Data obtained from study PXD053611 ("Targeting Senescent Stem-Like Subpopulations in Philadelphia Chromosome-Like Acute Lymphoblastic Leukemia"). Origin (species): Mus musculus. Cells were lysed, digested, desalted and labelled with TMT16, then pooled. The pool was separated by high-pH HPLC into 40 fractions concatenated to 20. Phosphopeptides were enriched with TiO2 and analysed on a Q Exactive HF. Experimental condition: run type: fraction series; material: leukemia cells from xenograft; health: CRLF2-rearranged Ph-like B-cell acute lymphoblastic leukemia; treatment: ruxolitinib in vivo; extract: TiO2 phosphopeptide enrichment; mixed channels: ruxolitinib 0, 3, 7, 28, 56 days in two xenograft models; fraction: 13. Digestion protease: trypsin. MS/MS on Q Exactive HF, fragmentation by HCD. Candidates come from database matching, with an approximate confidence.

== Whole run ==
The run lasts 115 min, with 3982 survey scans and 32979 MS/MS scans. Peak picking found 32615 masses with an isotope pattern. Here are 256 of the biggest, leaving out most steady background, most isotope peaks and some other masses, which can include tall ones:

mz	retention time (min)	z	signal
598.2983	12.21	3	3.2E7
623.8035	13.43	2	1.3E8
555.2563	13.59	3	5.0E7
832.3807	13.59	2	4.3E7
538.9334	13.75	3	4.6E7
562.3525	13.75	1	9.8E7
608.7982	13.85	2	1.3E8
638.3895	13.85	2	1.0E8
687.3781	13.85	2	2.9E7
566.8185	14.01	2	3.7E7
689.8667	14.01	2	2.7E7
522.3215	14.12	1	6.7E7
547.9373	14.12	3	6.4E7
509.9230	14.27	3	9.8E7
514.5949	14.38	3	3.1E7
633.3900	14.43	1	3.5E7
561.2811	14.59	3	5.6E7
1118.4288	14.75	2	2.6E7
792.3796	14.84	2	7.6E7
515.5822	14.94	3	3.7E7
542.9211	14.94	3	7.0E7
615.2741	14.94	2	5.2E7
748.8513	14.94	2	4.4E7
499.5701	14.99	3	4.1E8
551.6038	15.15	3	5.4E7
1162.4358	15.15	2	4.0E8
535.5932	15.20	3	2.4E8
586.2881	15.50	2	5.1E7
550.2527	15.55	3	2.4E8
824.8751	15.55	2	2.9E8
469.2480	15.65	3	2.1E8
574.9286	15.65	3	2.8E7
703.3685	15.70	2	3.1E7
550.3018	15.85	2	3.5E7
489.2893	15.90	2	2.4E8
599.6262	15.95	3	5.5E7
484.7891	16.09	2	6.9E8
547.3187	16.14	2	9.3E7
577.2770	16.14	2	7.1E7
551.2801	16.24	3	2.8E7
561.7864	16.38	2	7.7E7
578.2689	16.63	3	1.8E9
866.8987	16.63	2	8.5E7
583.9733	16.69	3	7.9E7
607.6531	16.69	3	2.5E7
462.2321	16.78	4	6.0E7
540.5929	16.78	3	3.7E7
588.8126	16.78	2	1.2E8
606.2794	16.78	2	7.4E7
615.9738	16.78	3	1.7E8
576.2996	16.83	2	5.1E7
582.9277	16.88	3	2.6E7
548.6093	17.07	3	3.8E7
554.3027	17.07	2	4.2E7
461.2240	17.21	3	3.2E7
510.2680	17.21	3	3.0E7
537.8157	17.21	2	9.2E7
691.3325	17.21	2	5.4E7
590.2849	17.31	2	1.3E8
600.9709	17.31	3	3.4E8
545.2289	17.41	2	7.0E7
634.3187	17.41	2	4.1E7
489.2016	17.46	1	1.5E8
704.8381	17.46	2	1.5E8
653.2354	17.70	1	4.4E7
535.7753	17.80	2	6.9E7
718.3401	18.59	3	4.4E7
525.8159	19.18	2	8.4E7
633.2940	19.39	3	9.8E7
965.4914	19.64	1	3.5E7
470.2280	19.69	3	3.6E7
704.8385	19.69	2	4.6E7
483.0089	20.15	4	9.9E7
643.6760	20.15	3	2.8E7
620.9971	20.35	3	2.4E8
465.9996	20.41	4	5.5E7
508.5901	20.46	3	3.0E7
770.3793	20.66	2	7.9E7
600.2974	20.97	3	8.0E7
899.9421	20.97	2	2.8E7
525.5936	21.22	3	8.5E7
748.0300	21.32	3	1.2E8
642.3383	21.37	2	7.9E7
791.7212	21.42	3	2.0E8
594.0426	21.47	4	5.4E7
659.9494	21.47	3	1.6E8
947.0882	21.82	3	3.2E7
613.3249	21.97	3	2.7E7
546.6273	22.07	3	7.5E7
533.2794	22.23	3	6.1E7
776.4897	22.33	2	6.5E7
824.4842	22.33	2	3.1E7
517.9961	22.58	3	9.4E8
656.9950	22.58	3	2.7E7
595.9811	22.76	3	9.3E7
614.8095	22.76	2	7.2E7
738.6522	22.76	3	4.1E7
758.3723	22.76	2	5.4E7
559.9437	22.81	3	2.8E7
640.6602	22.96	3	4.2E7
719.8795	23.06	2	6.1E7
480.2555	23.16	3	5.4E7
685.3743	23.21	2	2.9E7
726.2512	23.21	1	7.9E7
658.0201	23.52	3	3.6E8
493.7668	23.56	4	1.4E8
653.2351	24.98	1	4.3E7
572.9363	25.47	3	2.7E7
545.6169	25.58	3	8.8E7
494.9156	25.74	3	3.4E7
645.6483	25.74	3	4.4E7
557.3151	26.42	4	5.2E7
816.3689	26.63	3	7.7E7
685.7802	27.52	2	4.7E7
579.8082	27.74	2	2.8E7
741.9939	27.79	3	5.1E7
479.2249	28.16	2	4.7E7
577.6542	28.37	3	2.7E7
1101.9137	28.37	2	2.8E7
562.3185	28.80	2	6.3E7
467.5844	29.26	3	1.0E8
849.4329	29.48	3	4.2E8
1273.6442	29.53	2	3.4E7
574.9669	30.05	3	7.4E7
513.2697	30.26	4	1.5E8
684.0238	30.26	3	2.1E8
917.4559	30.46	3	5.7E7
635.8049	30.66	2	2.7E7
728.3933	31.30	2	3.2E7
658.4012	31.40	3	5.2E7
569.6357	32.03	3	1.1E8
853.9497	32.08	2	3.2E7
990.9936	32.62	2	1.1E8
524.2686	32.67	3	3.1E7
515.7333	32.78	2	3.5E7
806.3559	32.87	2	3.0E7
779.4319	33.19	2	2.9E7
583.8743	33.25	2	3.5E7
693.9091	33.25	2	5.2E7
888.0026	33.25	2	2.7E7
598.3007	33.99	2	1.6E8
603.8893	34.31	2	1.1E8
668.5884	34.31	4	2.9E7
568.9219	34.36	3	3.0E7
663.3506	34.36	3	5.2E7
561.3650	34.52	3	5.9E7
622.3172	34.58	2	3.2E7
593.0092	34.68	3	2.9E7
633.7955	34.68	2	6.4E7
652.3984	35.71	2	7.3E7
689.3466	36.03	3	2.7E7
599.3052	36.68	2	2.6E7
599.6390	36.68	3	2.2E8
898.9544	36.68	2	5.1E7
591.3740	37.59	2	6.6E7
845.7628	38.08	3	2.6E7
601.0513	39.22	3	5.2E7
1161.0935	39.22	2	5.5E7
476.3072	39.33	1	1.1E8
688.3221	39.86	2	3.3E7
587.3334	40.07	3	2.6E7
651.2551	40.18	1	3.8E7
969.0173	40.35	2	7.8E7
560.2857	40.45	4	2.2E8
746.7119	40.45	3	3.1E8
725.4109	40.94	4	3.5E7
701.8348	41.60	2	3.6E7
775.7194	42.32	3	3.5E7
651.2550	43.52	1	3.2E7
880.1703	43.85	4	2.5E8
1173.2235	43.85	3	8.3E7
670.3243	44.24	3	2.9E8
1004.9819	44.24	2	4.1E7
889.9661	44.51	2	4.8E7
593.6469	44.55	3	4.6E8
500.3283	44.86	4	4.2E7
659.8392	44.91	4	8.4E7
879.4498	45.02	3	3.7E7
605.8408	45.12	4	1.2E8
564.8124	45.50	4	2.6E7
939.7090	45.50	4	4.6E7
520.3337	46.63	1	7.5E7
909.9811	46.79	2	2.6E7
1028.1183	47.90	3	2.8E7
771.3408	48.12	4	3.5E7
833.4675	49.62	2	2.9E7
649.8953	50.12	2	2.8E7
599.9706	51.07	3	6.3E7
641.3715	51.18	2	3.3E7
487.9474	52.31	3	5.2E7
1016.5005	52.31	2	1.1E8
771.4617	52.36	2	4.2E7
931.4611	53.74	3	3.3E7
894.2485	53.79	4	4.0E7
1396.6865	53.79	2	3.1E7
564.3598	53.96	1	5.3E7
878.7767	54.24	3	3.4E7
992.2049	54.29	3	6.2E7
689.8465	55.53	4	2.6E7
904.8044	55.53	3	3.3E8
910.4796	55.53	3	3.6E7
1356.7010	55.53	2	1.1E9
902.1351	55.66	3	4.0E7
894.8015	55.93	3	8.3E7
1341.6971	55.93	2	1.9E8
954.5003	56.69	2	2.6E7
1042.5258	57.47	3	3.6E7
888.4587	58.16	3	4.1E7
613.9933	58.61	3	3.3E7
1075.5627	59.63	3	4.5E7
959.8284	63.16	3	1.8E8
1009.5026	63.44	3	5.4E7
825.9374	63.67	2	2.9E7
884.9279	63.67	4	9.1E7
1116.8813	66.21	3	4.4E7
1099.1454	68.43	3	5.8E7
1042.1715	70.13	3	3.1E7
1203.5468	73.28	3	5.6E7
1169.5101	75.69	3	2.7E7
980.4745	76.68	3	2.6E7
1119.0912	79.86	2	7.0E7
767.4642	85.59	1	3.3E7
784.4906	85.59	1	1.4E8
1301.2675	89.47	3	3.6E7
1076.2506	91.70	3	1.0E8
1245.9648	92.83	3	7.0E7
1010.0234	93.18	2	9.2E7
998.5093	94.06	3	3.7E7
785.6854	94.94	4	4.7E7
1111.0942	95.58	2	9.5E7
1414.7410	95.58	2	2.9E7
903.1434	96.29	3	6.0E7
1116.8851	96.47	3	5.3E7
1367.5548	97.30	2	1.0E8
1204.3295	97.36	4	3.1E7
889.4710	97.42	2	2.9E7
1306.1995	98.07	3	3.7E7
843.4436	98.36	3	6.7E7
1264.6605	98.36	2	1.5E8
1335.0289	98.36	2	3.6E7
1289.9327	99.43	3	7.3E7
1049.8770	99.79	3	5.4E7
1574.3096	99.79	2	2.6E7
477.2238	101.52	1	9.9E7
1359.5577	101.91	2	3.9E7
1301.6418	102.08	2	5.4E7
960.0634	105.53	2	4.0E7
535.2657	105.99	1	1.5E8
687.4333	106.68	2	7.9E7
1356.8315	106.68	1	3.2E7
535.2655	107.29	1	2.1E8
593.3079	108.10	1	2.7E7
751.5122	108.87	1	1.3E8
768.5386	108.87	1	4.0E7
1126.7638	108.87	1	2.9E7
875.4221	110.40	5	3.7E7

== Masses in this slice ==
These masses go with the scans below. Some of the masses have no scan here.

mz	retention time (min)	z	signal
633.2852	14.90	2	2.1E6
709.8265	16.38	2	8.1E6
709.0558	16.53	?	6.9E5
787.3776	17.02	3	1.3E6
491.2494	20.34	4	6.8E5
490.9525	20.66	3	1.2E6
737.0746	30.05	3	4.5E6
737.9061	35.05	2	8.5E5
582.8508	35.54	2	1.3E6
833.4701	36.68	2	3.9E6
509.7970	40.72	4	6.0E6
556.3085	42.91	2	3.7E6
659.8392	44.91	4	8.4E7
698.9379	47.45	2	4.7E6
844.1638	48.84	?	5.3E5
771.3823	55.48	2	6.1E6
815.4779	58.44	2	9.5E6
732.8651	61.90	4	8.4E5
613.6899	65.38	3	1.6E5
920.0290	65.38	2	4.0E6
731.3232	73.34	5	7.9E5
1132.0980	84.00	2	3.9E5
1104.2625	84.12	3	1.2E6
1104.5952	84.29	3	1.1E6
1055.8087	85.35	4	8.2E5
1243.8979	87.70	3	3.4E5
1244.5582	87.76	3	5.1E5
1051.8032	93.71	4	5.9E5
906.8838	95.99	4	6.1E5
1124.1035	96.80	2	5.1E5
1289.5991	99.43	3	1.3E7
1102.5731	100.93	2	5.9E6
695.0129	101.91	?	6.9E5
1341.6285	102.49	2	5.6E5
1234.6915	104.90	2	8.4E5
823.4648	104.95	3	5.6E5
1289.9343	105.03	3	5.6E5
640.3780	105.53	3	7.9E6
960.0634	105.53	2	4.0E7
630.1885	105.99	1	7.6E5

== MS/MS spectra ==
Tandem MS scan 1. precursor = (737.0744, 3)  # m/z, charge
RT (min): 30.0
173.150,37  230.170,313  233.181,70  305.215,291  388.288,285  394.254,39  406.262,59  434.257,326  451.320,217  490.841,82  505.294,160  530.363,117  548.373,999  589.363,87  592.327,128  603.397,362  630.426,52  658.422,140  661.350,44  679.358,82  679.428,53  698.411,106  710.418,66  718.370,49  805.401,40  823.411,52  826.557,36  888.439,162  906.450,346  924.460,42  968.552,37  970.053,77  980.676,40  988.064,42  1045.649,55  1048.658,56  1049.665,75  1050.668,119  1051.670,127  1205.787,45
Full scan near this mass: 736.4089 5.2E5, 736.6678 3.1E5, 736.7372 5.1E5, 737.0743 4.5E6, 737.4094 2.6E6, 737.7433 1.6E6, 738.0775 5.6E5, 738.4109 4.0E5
Labelled peaks: 548.373 y_2+; 603.397 y_5++; 906.450 b_7-H3PO4+; 434.257 b_1+; 305.215 whole tag; 451.320 y_1+; 505.294 b_2+; 658.422 internal PQK(+304.21); 592.327 b_3+; 530.363 y_2-H2O+; 490.841 y_3++; 679.358 b_4+; 406.262 a_1+; 823.411 b_6+; 718.370 b_5-H2O+; 1205.787 y_5+; 661.350 b_4-H2O+; 980.676 y_3+; 805.401 b_6-H2O+
What it could be: {"(+304.21)-EASSGST(+79.97)PQK(+304.21)PK(+304.21)": 0.95}

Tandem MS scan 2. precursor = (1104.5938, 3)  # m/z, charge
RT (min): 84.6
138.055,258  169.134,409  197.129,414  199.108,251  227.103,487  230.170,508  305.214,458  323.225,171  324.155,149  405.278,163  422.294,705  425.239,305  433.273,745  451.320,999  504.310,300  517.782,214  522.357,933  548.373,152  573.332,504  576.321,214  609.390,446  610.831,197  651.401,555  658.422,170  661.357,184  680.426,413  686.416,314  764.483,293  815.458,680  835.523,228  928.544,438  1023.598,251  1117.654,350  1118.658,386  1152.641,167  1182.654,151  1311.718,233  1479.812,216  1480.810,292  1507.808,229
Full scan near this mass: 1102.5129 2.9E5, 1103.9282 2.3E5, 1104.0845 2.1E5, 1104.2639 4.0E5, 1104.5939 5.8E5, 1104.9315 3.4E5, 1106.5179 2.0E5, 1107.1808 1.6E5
Labelled peaks: 451.320 y_1+; 522.357 y_2+; 651.401 y_3+; 305.214 whole tag; 425.239 internal PVID; 764.483 y_4+; 1480.810 y_11+ M+1; 1507.808 b_12+; 835.523 y_5+; 1479.812 y_11+; 517.782 b_7-H2O++; 576.321 b_8++; 610.831 b_9-H2O++; 661.357 b_10-H2O++; 1152.641 y_8+; 324.155 internal PEP
What it could be: {"(+304.21)-RSSTSQTVSTPAPEPVIDSTEAIEAK(+304.21) selected as M+2": 0.90}

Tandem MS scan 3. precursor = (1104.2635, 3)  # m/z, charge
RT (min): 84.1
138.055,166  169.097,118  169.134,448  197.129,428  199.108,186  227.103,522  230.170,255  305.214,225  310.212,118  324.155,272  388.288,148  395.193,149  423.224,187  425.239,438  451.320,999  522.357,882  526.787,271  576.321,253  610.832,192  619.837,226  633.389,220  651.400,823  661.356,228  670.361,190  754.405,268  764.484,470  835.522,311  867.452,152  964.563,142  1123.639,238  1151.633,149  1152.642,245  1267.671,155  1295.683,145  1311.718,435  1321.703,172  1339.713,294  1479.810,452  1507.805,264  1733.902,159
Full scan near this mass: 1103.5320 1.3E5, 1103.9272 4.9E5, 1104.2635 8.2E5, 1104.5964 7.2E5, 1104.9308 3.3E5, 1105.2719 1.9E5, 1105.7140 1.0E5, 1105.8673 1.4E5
Labelled peaks: 451.320 y_1+; 522.357 y_2+; 651.400 y_3+; 227.103 internal PE; 764.484 y_4+; 1479.810 a_12+; 169.134 internal PV-CO; 425.239 internal PVID; 1311.718 a_10+; 197.129 internal PV; 835.522 y_5+; 1339.713 b_10+; 324.155 internal PEP; 526.787 b_7++; 754.405 b_12++; 1507.805 b_12+; 576.321 b_8++; 1152.642 y_8+; 1123.639 a_8+; 661.356 b_10-H2O++; 619.837 b_9++; 305.214 whole tag; 633.389 y_3-H2O+; 610.832 b_9-H2O++; 670.361 b_10++; 423.224 internal PEPV; 199.108 internal TP; 1321.703 b_10-H2O+; 1733.902 b_14+; 1267.671 y_9+; 867.452 b_14++; 395.193 internal PAPE; 1151.633 b_8+; 964.563 y_6+; 310.212 internal PVI; 169.097 internal PA
What it could be: {"(+304.21)-RSSTSQTVSTPAPEPVIDSTEAIEAK(+304.21) selected as M+1": 0.99}

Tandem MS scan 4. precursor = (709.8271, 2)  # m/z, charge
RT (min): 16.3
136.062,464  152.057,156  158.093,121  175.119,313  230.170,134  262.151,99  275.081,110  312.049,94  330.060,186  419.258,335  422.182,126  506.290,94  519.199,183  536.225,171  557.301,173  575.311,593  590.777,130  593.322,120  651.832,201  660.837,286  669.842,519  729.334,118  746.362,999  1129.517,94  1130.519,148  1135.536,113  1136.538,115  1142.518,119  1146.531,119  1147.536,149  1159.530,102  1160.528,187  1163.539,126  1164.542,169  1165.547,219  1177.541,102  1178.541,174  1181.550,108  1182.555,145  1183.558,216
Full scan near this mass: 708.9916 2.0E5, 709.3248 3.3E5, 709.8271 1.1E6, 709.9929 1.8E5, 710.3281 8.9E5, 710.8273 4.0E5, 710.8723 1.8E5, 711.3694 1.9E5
Labelled peaks: 746.362 y_6+; 575.311 b_3-H3PO4+; 419.258 b_1+; 175.119 y_1+; 660.837 parent-H3PO4++; 519.199 y_4-NH3+; 536.225 y_4+; 422.182 y_3+; 158.093 y_1-NH3+; 729.334 y_6-NH3+; 275.081 internal NC(+57.02); 262.151 y_2+; 506.290 b_2+
What it could be: {"(+304.21)-NSS(+79.97)PLNC(+57.02)SR": 0.99}

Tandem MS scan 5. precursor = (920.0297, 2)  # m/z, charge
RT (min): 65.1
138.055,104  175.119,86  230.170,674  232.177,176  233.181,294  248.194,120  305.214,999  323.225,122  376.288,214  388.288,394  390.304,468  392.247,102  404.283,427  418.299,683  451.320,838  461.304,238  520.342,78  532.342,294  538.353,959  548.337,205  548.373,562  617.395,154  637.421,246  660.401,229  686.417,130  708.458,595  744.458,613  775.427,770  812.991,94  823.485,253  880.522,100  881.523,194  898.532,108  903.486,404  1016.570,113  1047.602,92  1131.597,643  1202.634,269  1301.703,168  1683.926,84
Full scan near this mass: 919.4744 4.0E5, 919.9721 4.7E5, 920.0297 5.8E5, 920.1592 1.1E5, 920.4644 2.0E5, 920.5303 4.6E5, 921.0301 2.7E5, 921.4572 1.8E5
Labelled peaks: 305.214 whole tag; 538.353 y_2+; 451.320 y_1+; 775.427 b_4+; 418.299 b_1+; 1131.597 b_7+; 708.458 y_4+; 390.304 a_1+; 903.486 b_5+; 532.342 b_2+; 1202.634 b_8+; 823.485 y_5+; 637.421 y_3+; 660.401 b_3+; 1301.703 b_9+; 1016.570 b_6+; 1047.602 y_7-NH3+; 520.342 y_2-H2O+
What it could be: {"(+304.21)-LNQDQLDAVSK(+304.21)": 0.99}

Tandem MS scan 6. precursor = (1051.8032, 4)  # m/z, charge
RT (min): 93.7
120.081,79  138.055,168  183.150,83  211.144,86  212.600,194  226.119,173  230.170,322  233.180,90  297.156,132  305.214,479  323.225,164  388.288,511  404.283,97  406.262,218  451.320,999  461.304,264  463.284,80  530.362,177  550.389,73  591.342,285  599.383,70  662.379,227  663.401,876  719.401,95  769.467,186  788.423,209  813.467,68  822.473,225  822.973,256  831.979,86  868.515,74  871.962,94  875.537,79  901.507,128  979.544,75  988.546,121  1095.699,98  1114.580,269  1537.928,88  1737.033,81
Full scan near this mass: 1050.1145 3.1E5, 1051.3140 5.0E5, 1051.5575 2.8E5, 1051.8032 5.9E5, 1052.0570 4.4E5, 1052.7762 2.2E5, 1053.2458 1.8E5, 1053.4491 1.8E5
Labelled peaks: 451.320 y_1+; 663.401 y_3+; 305.214 whole tag; 591.342 b_3+; 662.379 b_4+; 406.262 b_1+; 788.423 b_6-H3PO4+; 769.467 y_8++; 530.362 internal PK(+304.21); 226.119 internal PQ; 297.156 internal PQA; 901.507 b_7-H3PO4+; 988.546 b_8-H3PO4+; 1095.699 y_4+; 719.401 b_5+; 1537.928 y_8+; 211.144 internal PI; 183.150 internal PI-CO; 463.284 b_2+; 120.081 immonium F; 875.537 internal PIMTK(+304.21); 868.515 y_10++
What it could be: {"(+304.21)-TGQAGS(+79.97)LSGS(+79.97)PK(+304.21)PFSPQAPTPIMTK(+304.21)PDK(+304.21) selected as M+2": 0.30, "(+304.21)-TGQAGS(+79.97)LSGSPK(+304.21)PFS(+79.97)PQAPTPIMTK(+304.21)PDK(+304.21) selected as M+2": 0.30, "(+304.21)-TGQAGSLSGS(+79.97)PK(+304.21)PFS(+79.97)PQAPTPIMTK(+304.21)PDK(+304.21) selected as M+2": 0.15}

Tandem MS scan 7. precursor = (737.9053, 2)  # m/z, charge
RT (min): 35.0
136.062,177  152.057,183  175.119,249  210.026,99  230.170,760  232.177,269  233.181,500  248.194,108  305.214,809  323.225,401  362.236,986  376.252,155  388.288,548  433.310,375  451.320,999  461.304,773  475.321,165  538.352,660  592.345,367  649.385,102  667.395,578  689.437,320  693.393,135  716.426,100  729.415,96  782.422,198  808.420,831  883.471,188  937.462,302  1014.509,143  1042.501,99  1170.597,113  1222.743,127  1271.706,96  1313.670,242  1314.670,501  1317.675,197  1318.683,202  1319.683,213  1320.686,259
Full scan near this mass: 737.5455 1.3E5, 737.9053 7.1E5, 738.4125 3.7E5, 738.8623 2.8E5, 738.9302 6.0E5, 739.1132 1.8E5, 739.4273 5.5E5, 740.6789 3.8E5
Labelled peaks: 451.320 y_1+; 362.236 b_1+; 808.420 b_5+; 305.214 whole tag; 461.304 b_2+; 538.352 y_2+; 667.395 y_3+; 433.310 a_2+; 592.345 b_3+; 937.462 b_6+; 782.422 y_4+; 883.471 y_5+; 1014.509 y_6+; 693.393 b_4+; 649.385 y_3-H2O+
What it could be: {"(+304.21)-GVMTDESK(+304.21)": 0.99}

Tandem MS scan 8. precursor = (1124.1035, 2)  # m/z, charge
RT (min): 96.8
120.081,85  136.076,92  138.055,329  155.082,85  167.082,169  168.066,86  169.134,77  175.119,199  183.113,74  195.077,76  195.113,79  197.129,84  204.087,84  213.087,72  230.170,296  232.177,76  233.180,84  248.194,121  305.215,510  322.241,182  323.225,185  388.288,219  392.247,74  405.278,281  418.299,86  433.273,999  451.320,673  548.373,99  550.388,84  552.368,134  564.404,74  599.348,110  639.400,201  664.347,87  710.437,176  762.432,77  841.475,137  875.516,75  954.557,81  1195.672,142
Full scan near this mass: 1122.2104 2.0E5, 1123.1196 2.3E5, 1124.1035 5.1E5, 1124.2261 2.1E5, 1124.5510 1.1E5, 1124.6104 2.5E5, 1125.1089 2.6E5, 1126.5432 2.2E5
Labelled peaks: 433.273 b_1+; 451.320 y_1+; 305.215 whole tag; 405.278 a_1+; 639.400 y_3+; 710.437 y_4+; 1195.672 y_9+; 841.475 b_5-H3PO4+; 552.368 y_2+; 599.348 b_3-H3PO4+; 954.557 b_6-H3PO4+
What it could be: {"(+304.21)-QPS(+79.97)IELPSMAVASTK(+304.21)": 0.99}

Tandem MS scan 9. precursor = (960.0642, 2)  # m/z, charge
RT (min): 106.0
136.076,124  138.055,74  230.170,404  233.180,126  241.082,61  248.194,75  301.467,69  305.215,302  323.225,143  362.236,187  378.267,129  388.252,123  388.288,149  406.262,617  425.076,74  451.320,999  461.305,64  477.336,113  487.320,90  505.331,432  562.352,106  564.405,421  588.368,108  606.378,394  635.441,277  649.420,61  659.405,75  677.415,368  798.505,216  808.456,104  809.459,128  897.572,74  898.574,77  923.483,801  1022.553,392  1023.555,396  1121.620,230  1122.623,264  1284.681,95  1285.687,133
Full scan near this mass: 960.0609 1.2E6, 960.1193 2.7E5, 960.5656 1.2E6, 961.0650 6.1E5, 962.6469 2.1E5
Labelled peaks: 451.320 y_1+; 923.483 b_6+; 406.262 b_1+; 505.331 b_2+; 564.405 y_2+; 1023.555 b_7+ M+1; 606.378 b_3+; 1022.553 b_7+; 677.415 b_4+; 305.215 whole tag; 635.441 y_3+; 1122.623 b_8+ M+1; 1121.620 b_8+; 798.505 y_4+; 1285.687 b_9+ M+1; 378.267 a_1+; 136.076 immonium Y; 477.336 a_2+; 588.368 b_3-H2O+; 808.456 b_5+; 1284.681 b_9+; 487.320 b_2-H2O+; 898.574 y_5+ M+1; 659.405 b_4-H2O+; 897.572 y_5+; 649.420 a_4+
What it could be: {"(+304.21)-TVTAMDVVYALK(+304.21)": 0.99}

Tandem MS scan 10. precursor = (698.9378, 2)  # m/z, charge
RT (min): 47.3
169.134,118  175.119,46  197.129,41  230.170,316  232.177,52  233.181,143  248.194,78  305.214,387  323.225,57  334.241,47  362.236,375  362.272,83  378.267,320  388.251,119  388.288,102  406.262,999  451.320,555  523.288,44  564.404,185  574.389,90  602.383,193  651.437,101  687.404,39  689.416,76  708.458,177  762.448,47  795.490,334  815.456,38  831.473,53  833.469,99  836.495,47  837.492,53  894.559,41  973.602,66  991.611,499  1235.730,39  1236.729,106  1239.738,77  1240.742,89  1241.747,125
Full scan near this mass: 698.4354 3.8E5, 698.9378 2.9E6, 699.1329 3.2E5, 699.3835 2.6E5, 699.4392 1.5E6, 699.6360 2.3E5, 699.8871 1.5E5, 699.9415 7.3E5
Labelled peaks: 406.262 b_1+; 451.320 y_1+; 991.611 y_7+; 305.214 whole tag; 795.490 y_5+; 378.267 a_1+; 602.383 b_3+; 564.404 y_2+; 708.458 y_4+; 169.134 internal PV-CO; 651.437 y_3+; 833.469 b_6+; 574.389 a_3+; 689.416 b_4+; 973.602 y_7-H2O+; 197.129 internal PV; 894.559 y_6+; 815.456 b_6-H2O+
What it could be: {"(+304.21)-TPVSGSLK(+304.21)": 0.99}

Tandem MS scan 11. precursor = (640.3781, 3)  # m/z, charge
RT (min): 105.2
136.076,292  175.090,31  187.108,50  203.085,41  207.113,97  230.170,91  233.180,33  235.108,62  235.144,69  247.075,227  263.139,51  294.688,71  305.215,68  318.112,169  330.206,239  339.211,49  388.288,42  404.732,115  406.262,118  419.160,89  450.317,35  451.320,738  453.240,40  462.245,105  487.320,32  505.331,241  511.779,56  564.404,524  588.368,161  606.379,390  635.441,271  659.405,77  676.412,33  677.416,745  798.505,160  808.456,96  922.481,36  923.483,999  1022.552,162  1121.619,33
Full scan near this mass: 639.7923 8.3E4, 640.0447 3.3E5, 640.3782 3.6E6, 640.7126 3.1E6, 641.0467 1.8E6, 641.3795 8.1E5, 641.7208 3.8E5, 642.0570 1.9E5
The same neutral mass as scan 9, at another charge. Shared peaks include that scan's b_5+, b_6+, b_7+, b_8+, y_1+, y_2+, y_3+ and y_4+.
Labelled peaks: 923.483 b_6+; 677.416 b_4+; 451.320 y_1+; 564.404 y_2+; 606.379 b_3+; 136.076 immonium Y; 635.441 y_3+; 505.331 b_2+; 247.075 internal MD; 318.112 internal AMD; 1022.552 b_7+; 588.368 b_3-H2O+; 798.505 y_4+; 406.262 b_1+; 207.113 internal YA-CO; 808.456 b_5+; 419.160 internal TAMD; 659.405 b_4-H2O+; 235.144 internal VY-CO; 305.215 whole tag; 235.108 internal YA; 263.139 internal VY; 203.085 internal AM; 1121.619 b_8+; 487.320 b_2-H2O+; 175.090 internal AM-CO
What it could be: {"(+304.21)-TVTAMDVVYALK(+304.21)": 0.99}

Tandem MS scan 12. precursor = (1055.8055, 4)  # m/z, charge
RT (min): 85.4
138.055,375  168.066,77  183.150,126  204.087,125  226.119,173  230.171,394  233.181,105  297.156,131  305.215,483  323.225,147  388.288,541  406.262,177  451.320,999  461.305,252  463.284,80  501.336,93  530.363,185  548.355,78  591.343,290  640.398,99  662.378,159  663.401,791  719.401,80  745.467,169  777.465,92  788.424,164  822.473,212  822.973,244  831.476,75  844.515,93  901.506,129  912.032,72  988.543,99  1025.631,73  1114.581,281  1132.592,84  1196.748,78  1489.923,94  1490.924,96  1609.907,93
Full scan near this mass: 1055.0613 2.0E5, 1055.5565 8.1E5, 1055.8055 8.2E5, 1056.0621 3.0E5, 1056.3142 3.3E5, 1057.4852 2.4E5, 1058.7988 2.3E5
Labelled peaks: 451.320 y_1+; 663.401 y_3+; 305.215 whole tag; 591.343 b_3+; 530.363 internal PK(+304.21); 406.262 b_1+; 226.119 internal PQ; 745.467 y_8-CH4SO++; 788.424 b_6-H3PO4+; 662.378 b_4+; 297.156 internal PQA; 901.506 b_7-H3PO4+; 988.543 b_8-H3PO4+; 1490.924 y_8-CH4SO+ M+1; 1489.923 y_8-CH4SO+; 777.465 y_8++; 1132.592 b_10-H3PO4+; 463.284 b_2+; 719.401 b_5+; 1196.748 y_5+; 548.355 y_4++; 831.476 b_12-H3PO4++; 912.032 y_11++
What it could be: {"(+304.21)-TGQAGS(+79.97)LSGSPK(+304.21)PFS(+79.97)PQAPTPIM(+15.99)TK(+304.21)PDK(+304.21) selected as M+2": 0.60, "(+304.21)-TGQAGSLSGS(+79.97)PK(+304.21)PFS(+79.97)PQAPTPIM(+15.99)TK(+304.21)PDK(+304.21) selected as M+2": 0.25, "(+304.21)-TGQAGSLS(+79.97)GSPK(+304.21)PFS(+79.97)PQAPTPIM(+15.99)TK(+304.21)PDK(+304.21) selected as M+2": 0.05}

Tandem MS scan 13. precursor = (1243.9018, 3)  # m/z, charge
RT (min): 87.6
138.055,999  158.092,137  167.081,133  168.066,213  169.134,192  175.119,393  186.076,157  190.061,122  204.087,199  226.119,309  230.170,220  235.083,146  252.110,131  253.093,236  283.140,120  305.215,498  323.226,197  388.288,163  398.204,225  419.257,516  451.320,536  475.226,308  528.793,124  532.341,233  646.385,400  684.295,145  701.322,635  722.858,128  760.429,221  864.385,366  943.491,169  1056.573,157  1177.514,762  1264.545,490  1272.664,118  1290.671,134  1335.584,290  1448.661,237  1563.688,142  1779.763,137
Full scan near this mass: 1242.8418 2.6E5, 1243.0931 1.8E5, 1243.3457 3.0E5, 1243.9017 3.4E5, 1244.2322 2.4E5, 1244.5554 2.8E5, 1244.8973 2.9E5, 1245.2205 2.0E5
Labelled peaks: 1177.514 y_10+; 701.322 y_6+; 419.257 b_1+; 305.215 whole tag; 1264.545 y_11+; 646.385 b_3+; 175.119 y_1+; 864.385 y_7+; 475.226 y_4+; 1335.584 y_12+; 1448.661 y_13+; 253.093 internal HD; 532.341 b_2+; 398.204 internal SPVN; 760.429 b_4+; 943.491 b_6-H3PO4+; 1056.573 b_7-H3PO4+; 684.295 y_6-NH3+; 1563.688 y_14+; 1779.763 y_16+; 158.092 y_1-NH3+; 1290.671 b_9-H3PO4+; 252.110 internal NH
What it could be: {"(+304.21)-NLNNS(+79.97)NLFSPVNHDSEDLASPSEYPENGER": 0.90}

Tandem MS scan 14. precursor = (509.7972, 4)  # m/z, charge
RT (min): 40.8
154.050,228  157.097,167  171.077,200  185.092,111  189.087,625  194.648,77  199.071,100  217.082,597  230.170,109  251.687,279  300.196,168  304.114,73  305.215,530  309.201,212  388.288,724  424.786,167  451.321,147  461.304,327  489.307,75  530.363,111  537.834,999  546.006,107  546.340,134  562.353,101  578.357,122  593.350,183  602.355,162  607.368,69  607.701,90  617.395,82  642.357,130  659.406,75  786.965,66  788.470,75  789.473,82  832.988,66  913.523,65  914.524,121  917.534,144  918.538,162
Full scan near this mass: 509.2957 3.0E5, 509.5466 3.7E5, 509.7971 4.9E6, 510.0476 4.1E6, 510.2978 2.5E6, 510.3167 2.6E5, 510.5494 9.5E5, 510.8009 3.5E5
Labelled peaks: 537.834 y_6++; 189.087 a_2+; 217.082 b_2+; 305.215 whole tag; 593.350 y_7-H2O++; 157.097 internal SP-CO; 424.786 y_4++; 602.355 y_7++; 451.321 y_1+; 546.340 y_8+++ M+1; 578.357 y_9+++; 185.092 internal SP; 530.363 internal PK(+304.21); 546.006 y_8+++; 562.353 internal K(+304.21)E; 199.071 b_2-H2O+; 607.701 y_10+++ M+1; 617.395 internal SPK(+304.21); 489.307 y_5++; 659.406 internal PK(+304.21)E; 304.114 b_3+; 607.368 y_10+++
What it could be: {"SESPK(+304.21)EPEQLRK(+304.21)": 0.99}

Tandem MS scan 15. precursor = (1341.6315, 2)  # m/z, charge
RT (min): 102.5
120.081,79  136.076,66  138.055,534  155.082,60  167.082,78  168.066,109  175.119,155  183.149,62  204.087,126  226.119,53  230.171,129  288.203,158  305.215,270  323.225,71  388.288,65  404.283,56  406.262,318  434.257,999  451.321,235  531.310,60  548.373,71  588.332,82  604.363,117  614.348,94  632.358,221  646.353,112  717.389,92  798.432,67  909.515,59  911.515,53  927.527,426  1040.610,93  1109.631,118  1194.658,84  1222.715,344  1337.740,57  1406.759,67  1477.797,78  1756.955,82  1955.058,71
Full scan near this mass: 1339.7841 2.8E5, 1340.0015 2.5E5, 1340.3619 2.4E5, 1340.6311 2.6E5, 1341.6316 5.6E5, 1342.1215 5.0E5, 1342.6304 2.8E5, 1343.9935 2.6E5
Labelled peaks: 434.257 b_1+; 927.527 y_8+; 1222.715 y_11-H3PO4+; 406.262 a_1+; 305.215 whole tag; 632.358 b_3+; 288.203 y_2+; 175.119 y_1+; 1109.631 y_10-H3PO4+; 604.363 a_3+; 646.353 y_5+; 614.348 b_3-H2O+; 1040.610 y_9+; 717.389 y_6+; 798.432 b_5-H3PO4+; 531.310 b_2+; 909.515 y_8-H2O+; 1337.740 y_12-H3PO4+; 911.515 b_6-H3PO4+
What it could be: {"(+304.21)-EPTPS(+79.97)IAS(+79.97)DIS(+79.97)LPIATQELR": 0.95}

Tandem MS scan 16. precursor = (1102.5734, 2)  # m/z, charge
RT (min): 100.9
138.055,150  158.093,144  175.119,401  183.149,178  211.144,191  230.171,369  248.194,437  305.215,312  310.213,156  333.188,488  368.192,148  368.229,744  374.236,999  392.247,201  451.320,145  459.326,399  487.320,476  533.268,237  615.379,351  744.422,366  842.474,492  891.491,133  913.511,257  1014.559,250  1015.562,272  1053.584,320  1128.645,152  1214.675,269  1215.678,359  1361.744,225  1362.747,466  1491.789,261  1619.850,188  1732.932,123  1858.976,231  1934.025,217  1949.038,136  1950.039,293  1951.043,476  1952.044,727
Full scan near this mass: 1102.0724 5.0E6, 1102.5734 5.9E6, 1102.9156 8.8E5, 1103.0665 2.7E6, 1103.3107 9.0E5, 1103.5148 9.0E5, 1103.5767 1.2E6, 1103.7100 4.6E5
Labelled peaks: 842.474 y_8+; 333.188 y_3+; 487.320 b_2-H3PO4+; 1362.747 y_13+ M+1; 175.119 y_1+; 744.422 b_4-H3PO4+; 1215.678 y_12+ M+1; 615.379 b_3-H3PO4+; 305.215 whole tag; 1015.562 y_10+ M+1; 1214.675 y_12+; 913.511 y_9+; 1014.559 y_10+; 533.268 y_5+; 1361.744 y_13+; 310.213 internal PLV; 158.093 y_1-NH3+; 891.491 b_5-H3PO4+
What it could be: {"(+304.21)-S(+79.97)IQEFSLTAPLVAESAR selected as M+1": 0.99}

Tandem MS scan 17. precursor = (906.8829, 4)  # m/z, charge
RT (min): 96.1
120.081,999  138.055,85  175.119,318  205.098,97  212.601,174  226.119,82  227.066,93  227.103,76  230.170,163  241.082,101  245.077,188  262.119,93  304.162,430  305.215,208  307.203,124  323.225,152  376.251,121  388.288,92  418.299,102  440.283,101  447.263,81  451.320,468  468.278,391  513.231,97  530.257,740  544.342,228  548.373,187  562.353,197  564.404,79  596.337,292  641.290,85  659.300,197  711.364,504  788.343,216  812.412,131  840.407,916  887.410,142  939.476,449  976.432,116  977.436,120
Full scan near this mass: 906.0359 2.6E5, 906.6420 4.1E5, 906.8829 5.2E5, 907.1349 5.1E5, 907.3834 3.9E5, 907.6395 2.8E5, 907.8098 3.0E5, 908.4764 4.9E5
Labelled peaks: -
What it could be: unidentified

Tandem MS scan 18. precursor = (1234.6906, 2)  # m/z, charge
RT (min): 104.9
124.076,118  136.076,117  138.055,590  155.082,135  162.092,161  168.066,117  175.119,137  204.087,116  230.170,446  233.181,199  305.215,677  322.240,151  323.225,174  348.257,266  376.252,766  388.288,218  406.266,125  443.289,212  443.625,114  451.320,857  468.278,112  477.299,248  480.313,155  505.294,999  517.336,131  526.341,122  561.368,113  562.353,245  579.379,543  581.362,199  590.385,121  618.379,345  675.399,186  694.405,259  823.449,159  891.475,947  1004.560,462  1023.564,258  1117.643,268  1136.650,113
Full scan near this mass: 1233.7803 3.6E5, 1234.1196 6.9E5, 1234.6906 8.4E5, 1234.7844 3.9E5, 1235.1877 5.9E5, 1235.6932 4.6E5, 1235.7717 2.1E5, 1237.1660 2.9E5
Labelled peaks: 505.294 b_2+; 891.475 b_6+; 451.320 y_1+; 376.252 b_1+; 305.215 whole tag; 579.379 y_2+; 1004.560 b_7+; 618.379 b_3+; 1117.643 b_8+; 348.257 a_1+; 694.405 y_3+; 1023.564 y_6+; 477.299 a_2+; 562.353 y_2-NH3+; 675.399 b_4+; 823.449 y_4+; 590.385 a_3+; 1136.650 y_7+; 561.368 y_2-H2O+
What it could be: {"(+304.21)-AELGTDLLSQLSLEDQK(+304.21)": 0.99}

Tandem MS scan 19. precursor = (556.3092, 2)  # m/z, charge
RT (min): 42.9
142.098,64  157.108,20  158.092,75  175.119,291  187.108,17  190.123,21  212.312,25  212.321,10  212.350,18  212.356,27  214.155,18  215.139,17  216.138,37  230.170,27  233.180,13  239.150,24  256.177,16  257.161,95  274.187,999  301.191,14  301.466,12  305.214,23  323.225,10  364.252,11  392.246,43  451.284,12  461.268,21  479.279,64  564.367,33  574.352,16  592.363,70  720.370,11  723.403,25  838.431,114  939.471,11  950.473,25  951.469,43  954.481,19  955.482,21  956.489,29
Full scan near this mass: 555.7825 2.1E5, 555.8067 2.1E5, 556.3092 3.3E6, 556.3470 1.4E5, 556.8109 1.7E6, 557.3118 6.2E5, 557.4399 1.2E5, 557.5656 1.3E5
Labelled peaks: 274.187 y_2+; 175.119 y_1+; 838.431 b_5+; 257.161 y_2-NH3+; 158.092 y_1-NH3+; 592.363 b_3+; 479.279 b_2+; 392.246 b_1+; 564.367 a_3+; 723.403 b_4+; 305.214 whole tag; 461.268 b_2-H2O+; 157.108 y_1-H2O+; 256.177 y_2-H2O+; 574.352 b_3-H2O+; 451.284 a_2+; 720.370 y_6+; 364.252 a_1+
What it could be: {"(+304.21)-SSIMDVR": 0.99}

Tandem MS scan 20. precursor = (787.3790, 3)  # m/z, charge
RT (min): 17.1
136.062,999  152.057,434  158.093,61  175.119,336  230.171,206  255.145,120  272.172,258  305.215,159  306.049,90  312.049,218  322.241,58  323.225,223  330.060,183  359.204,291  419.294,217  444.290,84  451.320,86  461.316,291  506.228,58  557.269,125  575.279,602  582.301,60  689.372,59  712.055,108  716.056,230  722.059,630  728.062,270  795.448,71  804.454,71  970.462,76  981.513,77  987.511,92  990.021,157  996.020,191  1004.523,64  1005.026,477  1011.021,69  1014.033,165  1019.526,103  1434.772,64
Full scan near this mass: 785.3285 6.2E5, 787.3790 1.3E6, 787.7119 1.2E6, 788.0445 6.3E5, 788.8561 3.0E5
Labelled peaks: 175.119 y_1+; 359.204 y_3+; 461.316 b_1+; 272.172 y_2+; 305.215 whole tag; 557.269 y_5-H3PO4+; 255.145 y_2-NH3+; 970.462 b_6+; 804.454 b_10-H3PO4++; 158.093 y_1-NH3+
What it could be: {"(+304.21)-RPS(+79.97)SSASTK(+304.21)DS(+79.97)ESPR": 0.25, "(+304.21)-RPSS(+79.97)SASTK(+304.21)DS(+79.97)ESPR": 0.15, "(+304.21)-RPSSS(+79.97)ASTK(+304.21)DS(+79.97)ESPR": 0.05, "(+304.21)-RPS(+79.97)SSAS(+79.97)TK(+304.21)DSESPR": 0.05}

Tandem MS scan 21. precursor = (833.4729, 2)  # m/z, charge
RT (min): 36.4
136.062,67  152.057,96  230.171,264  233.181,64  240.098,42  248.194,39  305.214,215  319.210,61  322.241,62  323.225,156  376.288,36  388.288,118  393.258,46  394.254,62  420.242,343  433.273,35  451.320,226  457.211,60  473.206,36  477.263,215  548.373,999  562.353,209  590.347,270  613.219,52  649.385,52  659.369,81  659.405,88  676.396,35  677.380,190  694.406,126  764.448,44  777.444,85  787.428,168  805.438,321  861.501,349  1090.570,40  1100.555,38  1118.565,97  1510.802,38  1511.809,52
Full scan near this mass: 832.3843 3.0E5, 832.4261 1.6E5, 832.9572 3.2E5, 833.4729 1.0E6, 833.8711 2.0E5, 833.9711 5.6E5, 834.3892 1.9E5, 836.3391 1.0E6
Labelled peaks: 548.373 y_2+; 861.501 y_5+; 420.242 b_1+; 805.438 b_5+; 590.347 b_3+; 451.320 y_1+; 305.214 whole tag; 477.263 b_2+; 562.353 a_3+; 677.380 b_4+; 787.428 b_5-H2O+; 1118.565 b_8+; 659.405 y_3-H2O+; 777.444 a_5+; 659.369 b_4-H2O+; 649.385 a_4+; 764.448 y_4+; 1090.570 a_8+; 1100.555 b_8-H2O+
What it could be: {"(+304.21)-DGLSQPSEPK(+304.21)": 0.99}

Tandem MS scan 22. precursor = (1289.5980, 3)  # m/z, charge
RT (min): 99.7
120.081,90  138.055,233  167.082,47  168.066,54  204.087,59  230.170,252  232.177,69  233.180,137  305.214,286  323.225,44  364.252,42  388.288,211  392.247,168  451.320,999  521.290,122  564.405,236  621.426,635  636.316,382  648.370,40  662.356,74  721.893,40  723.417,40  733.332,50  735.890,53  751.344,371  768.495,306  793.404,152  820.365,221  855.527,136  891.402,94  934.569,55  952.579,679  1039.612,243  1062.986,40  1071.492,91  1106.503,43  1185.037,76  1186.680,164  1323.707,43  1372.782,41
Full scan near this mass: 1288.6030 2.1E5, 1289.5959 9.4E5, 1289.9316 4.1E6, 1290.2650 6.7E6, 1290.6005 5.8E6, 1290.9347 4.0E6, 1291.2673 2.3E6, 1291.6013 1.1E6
Labelled peaks: 451.320 y_1+; 952.579 y_6+; 621.426 y_3+; 636.316 b_3+; 751.344 b_4+; 768.495 y_4+; 305.214 whole tag; 564.405 y_2+; 820.365 b_5-H3PO4+; 392.247 b_1+; 793.404 b_9-H3PO4++; 855.527 y_5+; 521.290 b_2+; 891.402 b_6-H3PO4+; 120.081 immonium F; 662.356 b_7-H3PO4++; 934.569 y_6-H2O+; 735.890 b_8-H3PO4++; 733.332 b_4-H2O+; 1323.707 b_7-H3PO4+; 364.252 a_1+
What it could be: {"(+304.21)-SEDDS(+79.97)AK(+304.21)FDSNEEDTAS(+79.97)VFAPSFGLK(+304.21) selected as M+1": 0.45, "(+304.21)-SEDDS(+79.97)AK(+304.21)FDS(+79.97)NEEDTASVFAPSFGLK(+304.21) selected as M+1": 0.25, "(+304.21)-SEDDS(+79.97)AK(+304.21)FDSNEEDT(+79.97)ASVFAPSFGLK(+304.21) selected as M+1": 0.20}

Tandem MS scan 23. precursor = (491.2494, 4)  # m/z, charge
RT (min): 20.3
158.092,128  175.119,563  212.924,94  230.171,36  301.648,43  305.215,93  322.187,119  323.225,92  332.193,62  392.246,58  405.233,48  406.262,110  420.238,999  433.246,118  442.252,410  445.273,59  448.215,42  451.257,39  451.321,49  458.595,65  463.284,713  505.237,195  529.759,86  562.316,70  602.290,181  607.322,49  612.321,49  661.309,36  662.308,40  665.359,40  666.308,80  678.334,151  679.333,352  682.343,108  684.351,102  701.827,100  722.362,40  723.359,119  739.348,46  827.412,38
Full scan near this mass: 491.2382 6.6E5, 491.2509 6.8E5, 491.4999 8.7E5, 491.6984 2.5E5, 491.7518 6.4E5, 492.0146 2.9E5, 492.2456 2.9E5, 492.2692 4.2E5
Labelled peaks: 463.284 b_2+; 175.119 y_1+; 505.237 y_5+; 602.290 y_6+; 158.092 y_1-NH3+; 406.262 b_1+; 701.827 y_13++; 305.215 whole tag; 529.759 y_9++; 666.308 y_12++; 445.273 b_2-H2O+; 612.321 b_9++; 739.348 y_7+; 301.648 y_6++; 448.215 y_4+
What it could be: {"(+304.21)-TGPAGSEYRHPGASDR": 0.99}

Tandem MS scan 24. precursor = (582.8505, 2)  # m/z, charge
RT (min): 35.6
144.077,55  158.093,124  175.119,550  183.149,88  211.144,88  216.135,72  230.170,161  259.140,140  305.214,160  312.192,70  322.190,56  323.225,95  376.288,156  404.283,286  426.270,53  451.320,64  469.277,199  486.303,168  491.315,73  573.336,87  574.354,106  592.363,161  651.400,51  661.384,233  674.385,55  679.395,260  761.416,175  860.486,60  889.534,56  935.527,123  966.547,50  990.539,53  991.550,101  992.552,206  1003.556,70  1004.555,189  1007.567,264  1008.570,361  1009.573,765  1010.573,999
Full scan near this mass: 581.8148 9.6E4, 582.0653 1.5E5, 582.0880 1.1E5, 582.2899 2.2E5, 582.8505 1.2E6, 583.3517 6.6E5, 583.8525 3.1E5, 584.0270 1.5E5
Labelled peaks: 175.119 y_1+; 404.283 b_1+; 679.395 b_4+; 661.384 b_4-H2O+; 469.277 y_4-NH3+; 761.416 y_7+; 486.303 y_4+; 592.363 b_3+; 305.214 whole tag; 376.288 a_1+; 259.140 y_2-NH3+; 158.093 y_1-NH3+; 574.354 b_3-H2O+; 573.336 y_5+; 491.315 b_2+; 312.192 internal PLT; 889.534 b_6+; 674.385 y_6+; 651.400 a_4+
What it could be: {"(+304.21)-VSTSPLTR": 0.99}

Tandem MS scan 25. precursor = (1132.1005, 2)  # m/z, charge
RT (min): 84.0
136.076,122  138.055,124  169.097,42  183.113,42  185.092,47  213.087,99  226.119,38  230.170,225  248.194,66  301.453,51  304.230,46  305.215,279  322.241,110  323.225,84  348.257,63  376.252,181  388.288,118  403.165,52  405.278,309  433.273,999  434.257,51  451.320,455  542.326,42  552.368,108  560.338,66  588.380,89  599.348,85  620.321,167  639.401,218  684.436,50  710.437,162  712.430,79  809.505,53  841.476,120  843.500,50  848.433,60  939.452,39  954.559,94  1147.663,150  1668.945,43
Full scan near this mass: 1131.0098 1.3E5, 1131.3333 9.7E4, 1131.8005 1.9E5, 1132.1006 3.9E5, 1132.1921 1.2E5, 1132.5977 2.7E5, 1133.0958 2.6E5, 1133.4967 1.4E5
Relative to scan 8, the neutral mass is about 15.99 Da heavier. Recurring here: that scan's b_1+, y_1+, y_2+, y_3+ and y_4+.
Labelled peaks: 433.273 b_1+; 451.320 y_1+; 405.278 a_1+; 305.215 whole tag; 639.401 y_3+; 710.437 y_4+; 1147.663 y_9-CH4SO+; 841.476 b_5-H3PO4+; 552.368 y_2+; 954.559 b_6-H3PO4+; 599.348 b_3-H3PO4+; 712.430 b_4-H3PO4+; 809.505 y_5+; 403.165 internal PSM(+15.99)A; 185.092 internal PS; 939.452 b_5+
What it could be: {"(+304.21)-QPS(+79.97)IELPSM(+15.99)AVASTK(+304.21)": 0.99}

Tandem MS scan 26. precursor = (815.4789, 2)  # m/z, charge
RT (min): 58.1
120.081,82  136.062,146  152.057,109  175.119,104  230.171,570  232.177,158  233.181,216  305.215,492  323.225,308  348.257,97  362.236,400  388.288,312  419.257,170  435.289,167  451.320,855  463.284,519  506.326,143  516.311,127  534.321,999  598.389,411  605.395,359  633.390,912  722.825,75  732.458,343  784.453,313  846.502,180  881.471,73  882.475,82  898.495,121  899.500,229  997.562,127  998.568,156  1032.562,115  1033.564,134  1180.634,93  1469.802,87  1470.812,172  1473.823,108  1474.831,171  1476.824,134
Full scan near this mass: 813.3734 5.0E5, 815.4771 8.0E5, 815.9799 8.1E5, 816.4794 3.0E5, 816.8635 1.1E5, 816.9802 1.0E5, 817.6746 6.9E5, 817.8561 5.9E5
Labelled peaks: 534.321 b_3+; 633.390 b_4+; 451.320 y_1+; 463.284 b_2+; 305.215 whole tag; 598.389 y_2+; 362.236 b_1+; 605.395 a_4+; 732.458 b_5+; 784.453 y_4+; 846.502 b_6+; 435.289 a_2+; 998.568 y_6+ M+1; 506.326 a_3+; 1033.564 b_8+ M+1; 516.311 b_3-H2O+; 997.562 y_6+; 898.495 y_5+; 1032.562 b_8+; 120.081 immonium F; 882.475 y_5-NH3+ M+1; 881.471 y_5-NH3+
What it could be: {"(+304.21)-GTAVVNGEFK(+304.21)": 0.99}

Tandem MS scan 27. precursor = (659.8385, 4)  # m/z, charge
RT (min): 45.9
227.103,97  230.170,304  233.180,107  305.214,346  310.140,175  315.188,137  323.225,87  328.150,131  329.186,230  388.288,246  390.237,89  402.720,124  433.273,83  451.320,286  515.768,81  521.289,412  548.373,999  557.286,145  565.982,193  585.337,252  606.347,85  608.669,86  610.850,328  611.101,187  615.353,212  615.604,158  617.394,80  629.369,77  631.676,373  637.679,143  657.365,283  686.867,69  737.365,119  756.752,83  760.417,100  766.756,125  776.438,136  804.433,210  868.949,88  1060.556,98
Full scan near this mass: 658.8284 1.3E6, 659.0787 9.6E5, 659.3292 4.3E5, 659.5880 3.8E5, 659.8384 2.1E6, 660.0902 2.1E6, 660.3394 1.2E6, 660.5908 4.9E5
Labelled peaks: 548.373 y_2+; 521.289 b_2+; 305.214 whole tag; 451.320 y_1+; 585.337 b_5++; 776.438 b_8-H2O++; 737.365 b_4+; 617.394 y_3-H3PO4+
What it could be: {"(+304.21)-TDSEK(+304.21)PFRGS(+79.97)QS(+79.97)PK(+304.21)": 0.90}

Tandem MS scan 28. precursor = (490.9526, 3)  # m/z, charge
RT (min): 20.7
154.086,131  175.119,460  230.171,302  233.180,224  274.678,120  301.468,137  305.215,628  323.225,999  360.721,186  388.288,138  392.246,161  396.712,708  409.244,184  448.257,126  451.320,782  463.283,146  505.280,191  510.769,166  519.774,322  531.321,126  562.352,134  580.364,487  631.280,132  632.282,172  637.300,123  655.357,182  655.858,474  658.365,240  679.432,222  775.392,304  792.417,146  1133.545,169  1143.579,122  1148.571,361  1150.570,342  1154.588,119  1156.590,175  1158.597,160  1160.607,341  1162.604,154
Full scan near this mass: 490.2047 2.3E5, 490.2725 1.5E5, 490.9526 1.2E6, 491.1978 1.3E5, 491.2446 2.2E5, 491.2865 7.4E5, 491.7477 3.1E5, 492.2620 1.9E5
Labelled peaks: 451.320 y_1+; 396.712 b_4++; 305.215 whole tag; 580.364 y_2+; 775.392 b_4-NH3+; 679.432 y_3+; 510.769 b_6++; 392.246 b_1+; 792.417 b_4+; 562.352 y_2-H2O+; 531.321 b_2-NH3+; 274.678 b_2++
What it could be: {"(+304.21)-SREDVEK(+304.21)": 0.98}

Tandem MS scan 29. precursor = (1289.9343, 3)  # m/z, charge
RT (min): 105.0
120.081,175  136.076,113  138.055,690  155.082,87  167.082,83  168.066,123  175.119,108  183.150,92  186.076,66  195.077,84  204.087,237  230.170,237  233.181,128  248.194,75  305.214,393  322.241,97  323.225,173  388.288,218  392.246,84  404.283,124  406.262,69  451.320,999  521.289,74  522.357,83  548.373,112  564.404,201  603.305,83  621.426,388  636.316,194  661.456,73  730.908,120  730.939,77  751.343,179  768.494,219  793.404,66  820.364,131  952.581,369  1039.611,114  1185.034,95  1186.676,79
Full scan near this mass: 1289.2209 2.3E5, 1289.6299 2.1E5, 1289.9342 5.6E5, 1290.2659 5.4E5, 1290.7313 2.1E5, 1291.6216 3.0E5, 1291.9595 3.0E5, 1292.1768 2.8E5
Labelled peaks: 451.320 y_1+; 305.214 whole tag; 621.426 y_3+; 952.581 y_6+; 768.494 y_4+; 564.404 y_2+; 636.316 b_3+; 751.343 b_4+; 120.081 immonium F; 820.364 b_5-H3PO4+; 392.246 b_1+; 521.289 b_2+; 793.404 b_9-H3PO4++
What it could be: {"(+304.21)-SEDDS(+79.97)AK(+304.21)FDS(+79.97)N(+0.98)EEDTASVFAPSFGLK(+304.21) selected as M+1": 0.35, "(+304.21)-SEDDS(+79.97)AK(+304.21)FDSNEEDTAS(+79.97)VFAPSFGLK(+304.21) selected as M+2": 0.25, "(+304.21)-SEDDS(+79.97)AK(+304.21)FDS(+79.97)NEEDTASVFAPSFGLK(+304.21) selected as M+2": 0.15, "(+304.21)-SEDDS(+79.97)AK(+304.21)FDSNEEDT(+79.97)ASVFAPSFGLK(+304.21) selected as M+2": 0.10}

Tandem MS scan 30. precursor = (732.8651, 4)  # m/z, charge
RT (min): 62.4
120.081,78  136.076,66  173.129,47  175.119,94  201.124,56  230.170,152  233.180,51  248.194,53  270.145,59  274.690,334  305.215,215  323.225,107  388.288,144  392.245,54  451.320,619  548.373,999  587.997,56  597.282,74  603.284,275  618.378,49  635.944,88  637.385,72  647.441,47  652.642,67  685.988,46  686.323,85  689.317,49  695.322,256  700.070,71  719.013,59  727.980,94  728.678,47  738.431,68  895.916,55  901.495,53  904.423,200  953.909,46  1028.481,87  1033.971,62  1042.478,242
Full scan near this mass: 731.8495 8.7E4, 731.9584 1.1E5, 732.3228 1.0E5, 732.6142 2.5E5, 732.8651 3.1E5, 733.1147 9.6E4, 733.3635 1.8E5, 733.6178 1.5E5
Labelled peaks: -
What it could be: none found

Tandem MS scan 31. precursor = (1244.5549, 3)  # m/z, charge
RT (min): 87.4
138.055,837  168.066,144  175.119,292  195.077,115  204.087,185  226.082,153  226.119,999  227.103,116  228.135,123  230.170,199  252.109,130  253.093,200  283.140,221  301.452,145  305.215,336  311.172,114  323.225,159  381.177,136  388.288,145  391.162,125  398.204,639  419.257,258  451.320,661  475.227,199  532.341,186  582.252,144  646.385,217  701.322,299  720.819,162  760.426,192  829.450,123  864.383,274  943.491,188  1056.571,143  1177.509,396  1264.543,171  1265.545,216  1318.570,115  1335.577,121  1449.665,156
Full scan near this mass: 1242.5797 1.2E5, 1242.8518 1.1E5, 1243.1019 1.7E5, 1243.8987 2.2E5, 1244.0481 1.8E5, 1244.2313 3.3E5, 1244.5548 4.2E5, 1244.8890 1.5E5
Labelled peaks: 1177.509 y_10+; 305.215 whole tag; 701.322 y_6+; 175.119 y_1+; 864.383 y_7+; 419.257 b_1+; 646.385 b_3+; 1265.545 y_11+ M+1; 475.227 y_4+; 760.426 b_4+; 943.491 b_6-H3PO4+; 532.341 b_2+; 1264.543 y_11+; 1056.571 b_7-H3PO4+; 829.450 b_5-H3PO4+; 1335.577 y_12+
What it could be: {"(+304.21)-NLNNS(+79.97)NLFSPVN(+0.98)HDSEDLASPSEYPENGER selected as M+1": 0.80, "(+304.21)-NLNNS(+79.97)NLFSPVNHDSEDLASPSEYPENGER selected as M+2": 0.05}

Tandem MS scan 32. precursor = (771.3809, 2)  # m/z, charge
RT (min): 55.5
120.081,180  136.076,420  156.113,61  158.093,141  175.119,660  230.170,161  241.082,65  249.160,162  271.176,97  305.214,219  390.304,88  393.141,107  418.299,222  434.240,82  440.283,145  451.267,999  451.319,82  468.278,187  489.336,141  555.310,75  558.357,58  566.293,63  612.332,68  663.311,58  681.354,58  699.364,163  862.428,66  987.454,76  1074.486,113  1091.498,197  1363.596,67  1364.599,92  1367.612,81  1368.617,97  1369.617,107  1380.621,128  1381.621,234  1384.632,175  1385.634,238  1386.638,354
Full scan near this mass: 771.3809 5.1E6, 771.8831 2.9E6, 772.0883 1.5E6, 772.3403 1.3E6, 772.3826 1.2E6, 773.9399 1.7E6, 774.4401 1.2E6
Labelled peaks: 451.267 y_3+; 175.119 y_1+; 136.076 immonium Y; 305.214 whole tag; 1091.498 b_7+; 468.278 b_1+; 699.364 b_4+; 440.283 a_1+; 158.093 y_1-NH3+; 1074.486 y_9+; 393.141 internal YND; 271.176 y_2-NH3+; 434.240 y_3-NH3+; 987.454 y_8+; 555.310 b_2+; 612.332 b_3+; 862.428 b_5+; 566.293 y_4+; 681.354 b_4-H2O+; 663.311 y_5-NH3+
What it could be: {"(+304.21)-YSGSYNDYLR": 0.99}

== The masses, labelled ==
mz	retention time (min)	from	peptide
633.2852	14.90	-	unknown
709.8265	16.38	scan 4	(+304.21)-NSS(+79.97)PLNC(+57.02)SR
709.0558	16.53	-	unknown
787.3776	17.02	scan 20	(+304.21)-RPS(+79.97)SSASTK(+304.21)DS(+79.97)ESPR (only a guess)
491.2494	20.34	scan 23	(+304.21)-TGPAGSEYRHPGASDR
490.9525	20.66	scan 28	(+304.21)-SREDVEK(+304.21)
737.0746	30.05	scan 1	(+304.21)-EASSGST(+79.97)PQK(+304.21)PK(+304.21)
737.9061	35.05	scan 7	(+304.21)-GVMTDESK(+304.21)
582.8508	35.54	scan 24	(+304.21)-VSTSPLTR
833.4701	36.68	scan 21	(+304.21)-DGLSQPSEPK(+304.21)
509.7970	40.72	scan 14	SESPK(+304.21)EPEQLRK(+304.21)
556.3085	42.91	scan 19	(+304.21)-SSIMDVR
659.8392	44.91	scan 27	(+304.21)-TDSEK(+304.21)PFRGS(+79.97)QS(+79.97)PK(+304.21)
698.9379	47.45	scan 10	(+304.21)-TPVSGSLK(+304.21)
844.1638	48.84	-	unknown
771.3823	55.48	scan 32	(+304.21)-YSGSYNDYLR
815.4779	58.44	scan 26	(+304.21)-GTAVVNGEFK(+304.21)
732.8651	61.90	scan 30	unknown
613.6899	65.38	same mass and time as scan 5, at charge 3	(+304.21)-LNQDQLDAVSK(+304.21)
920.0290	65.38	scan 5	(+304.21)-LNQDQLDAVSK(+304.21)
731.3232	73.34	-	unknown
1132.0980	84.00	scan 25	(+304.21)-QPS(+79.97)IELPSM(+15.99)AVASTK(+304.21)
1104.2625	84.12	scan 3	(+304.21)-RSSTSQTVSTPAPEPVIDSTEAIEAK(+304.21) selected as M+1
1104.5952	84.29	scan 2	(+304.21)-RSSTSQTVSTPAPEPVIDSTEAIEAK(+304.21) selected as M+2
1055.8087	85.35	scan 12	(+304.21)-TGQAGS(+79.97)LSGSPK(+304.21)PFS(+79.97)PQAPTPIM(+15.99)TK(+304.21)PDK(+304.21) selected as M+2 (site uncertain)
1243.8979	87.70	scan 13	(+304.21)-NLNNS(+79.97)NLFSPVNHDSEDLASPSEYPENGER
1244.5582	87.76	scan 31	(+304.21)-NLNNS(+79.97)NLFSPVN(+0.98)HDSEDLASPSEYPENGER selected as M+1 (uncertain)
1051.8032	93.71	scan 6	(+304.21)-TGQAGS(+79.97)LSGS(+79.97)PK(+304.21)PFSPQAPTPIMTK(+304.21)PDK(+304.21) selected as M+2 (only a guess)
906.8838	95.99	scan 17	unknown
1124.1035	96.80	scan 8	(+304.21)-QPS(+79.97)IELPSMAVASTK(+304.21)
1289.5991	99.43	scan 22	(+304.21)-SEDDS(+79.97)AK(+304.21)FDSNEEDTAS(+79.97)VFAPSFGLK(+304.21) selected as M+1 (site uncertain)
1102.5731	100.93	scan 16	(+304.21)-S(+79.97)IQEFSLTAPLVAESAR selected as M+1
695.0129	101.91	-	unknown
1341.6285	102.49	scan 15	(+304.21)-EPTPS(+79.97)IAS(+79.97)DIS(+79.97)LPIATQELR
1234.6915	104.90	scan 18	(+304.21)-AELGTDLLSQLSLEDQK(+304.21)
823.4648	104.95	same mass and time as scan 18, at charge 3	(+304.21)-AELGTDLLSQLSLEDQK(+304.21)
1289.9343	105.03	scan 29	(+304.21)-SEDDS(+79.97)AK(+304.21)FDS(+79.97)N(+0.98)EEDTASVFAPSFGLK(+304.21) selected as M+1 (modification uncertain)
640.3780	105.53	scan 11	(+304.21)-TVTAMDVVYALK(+304.21)
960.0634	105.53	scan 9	(+304.21)-TVTAMDVVYALK(+304.21)
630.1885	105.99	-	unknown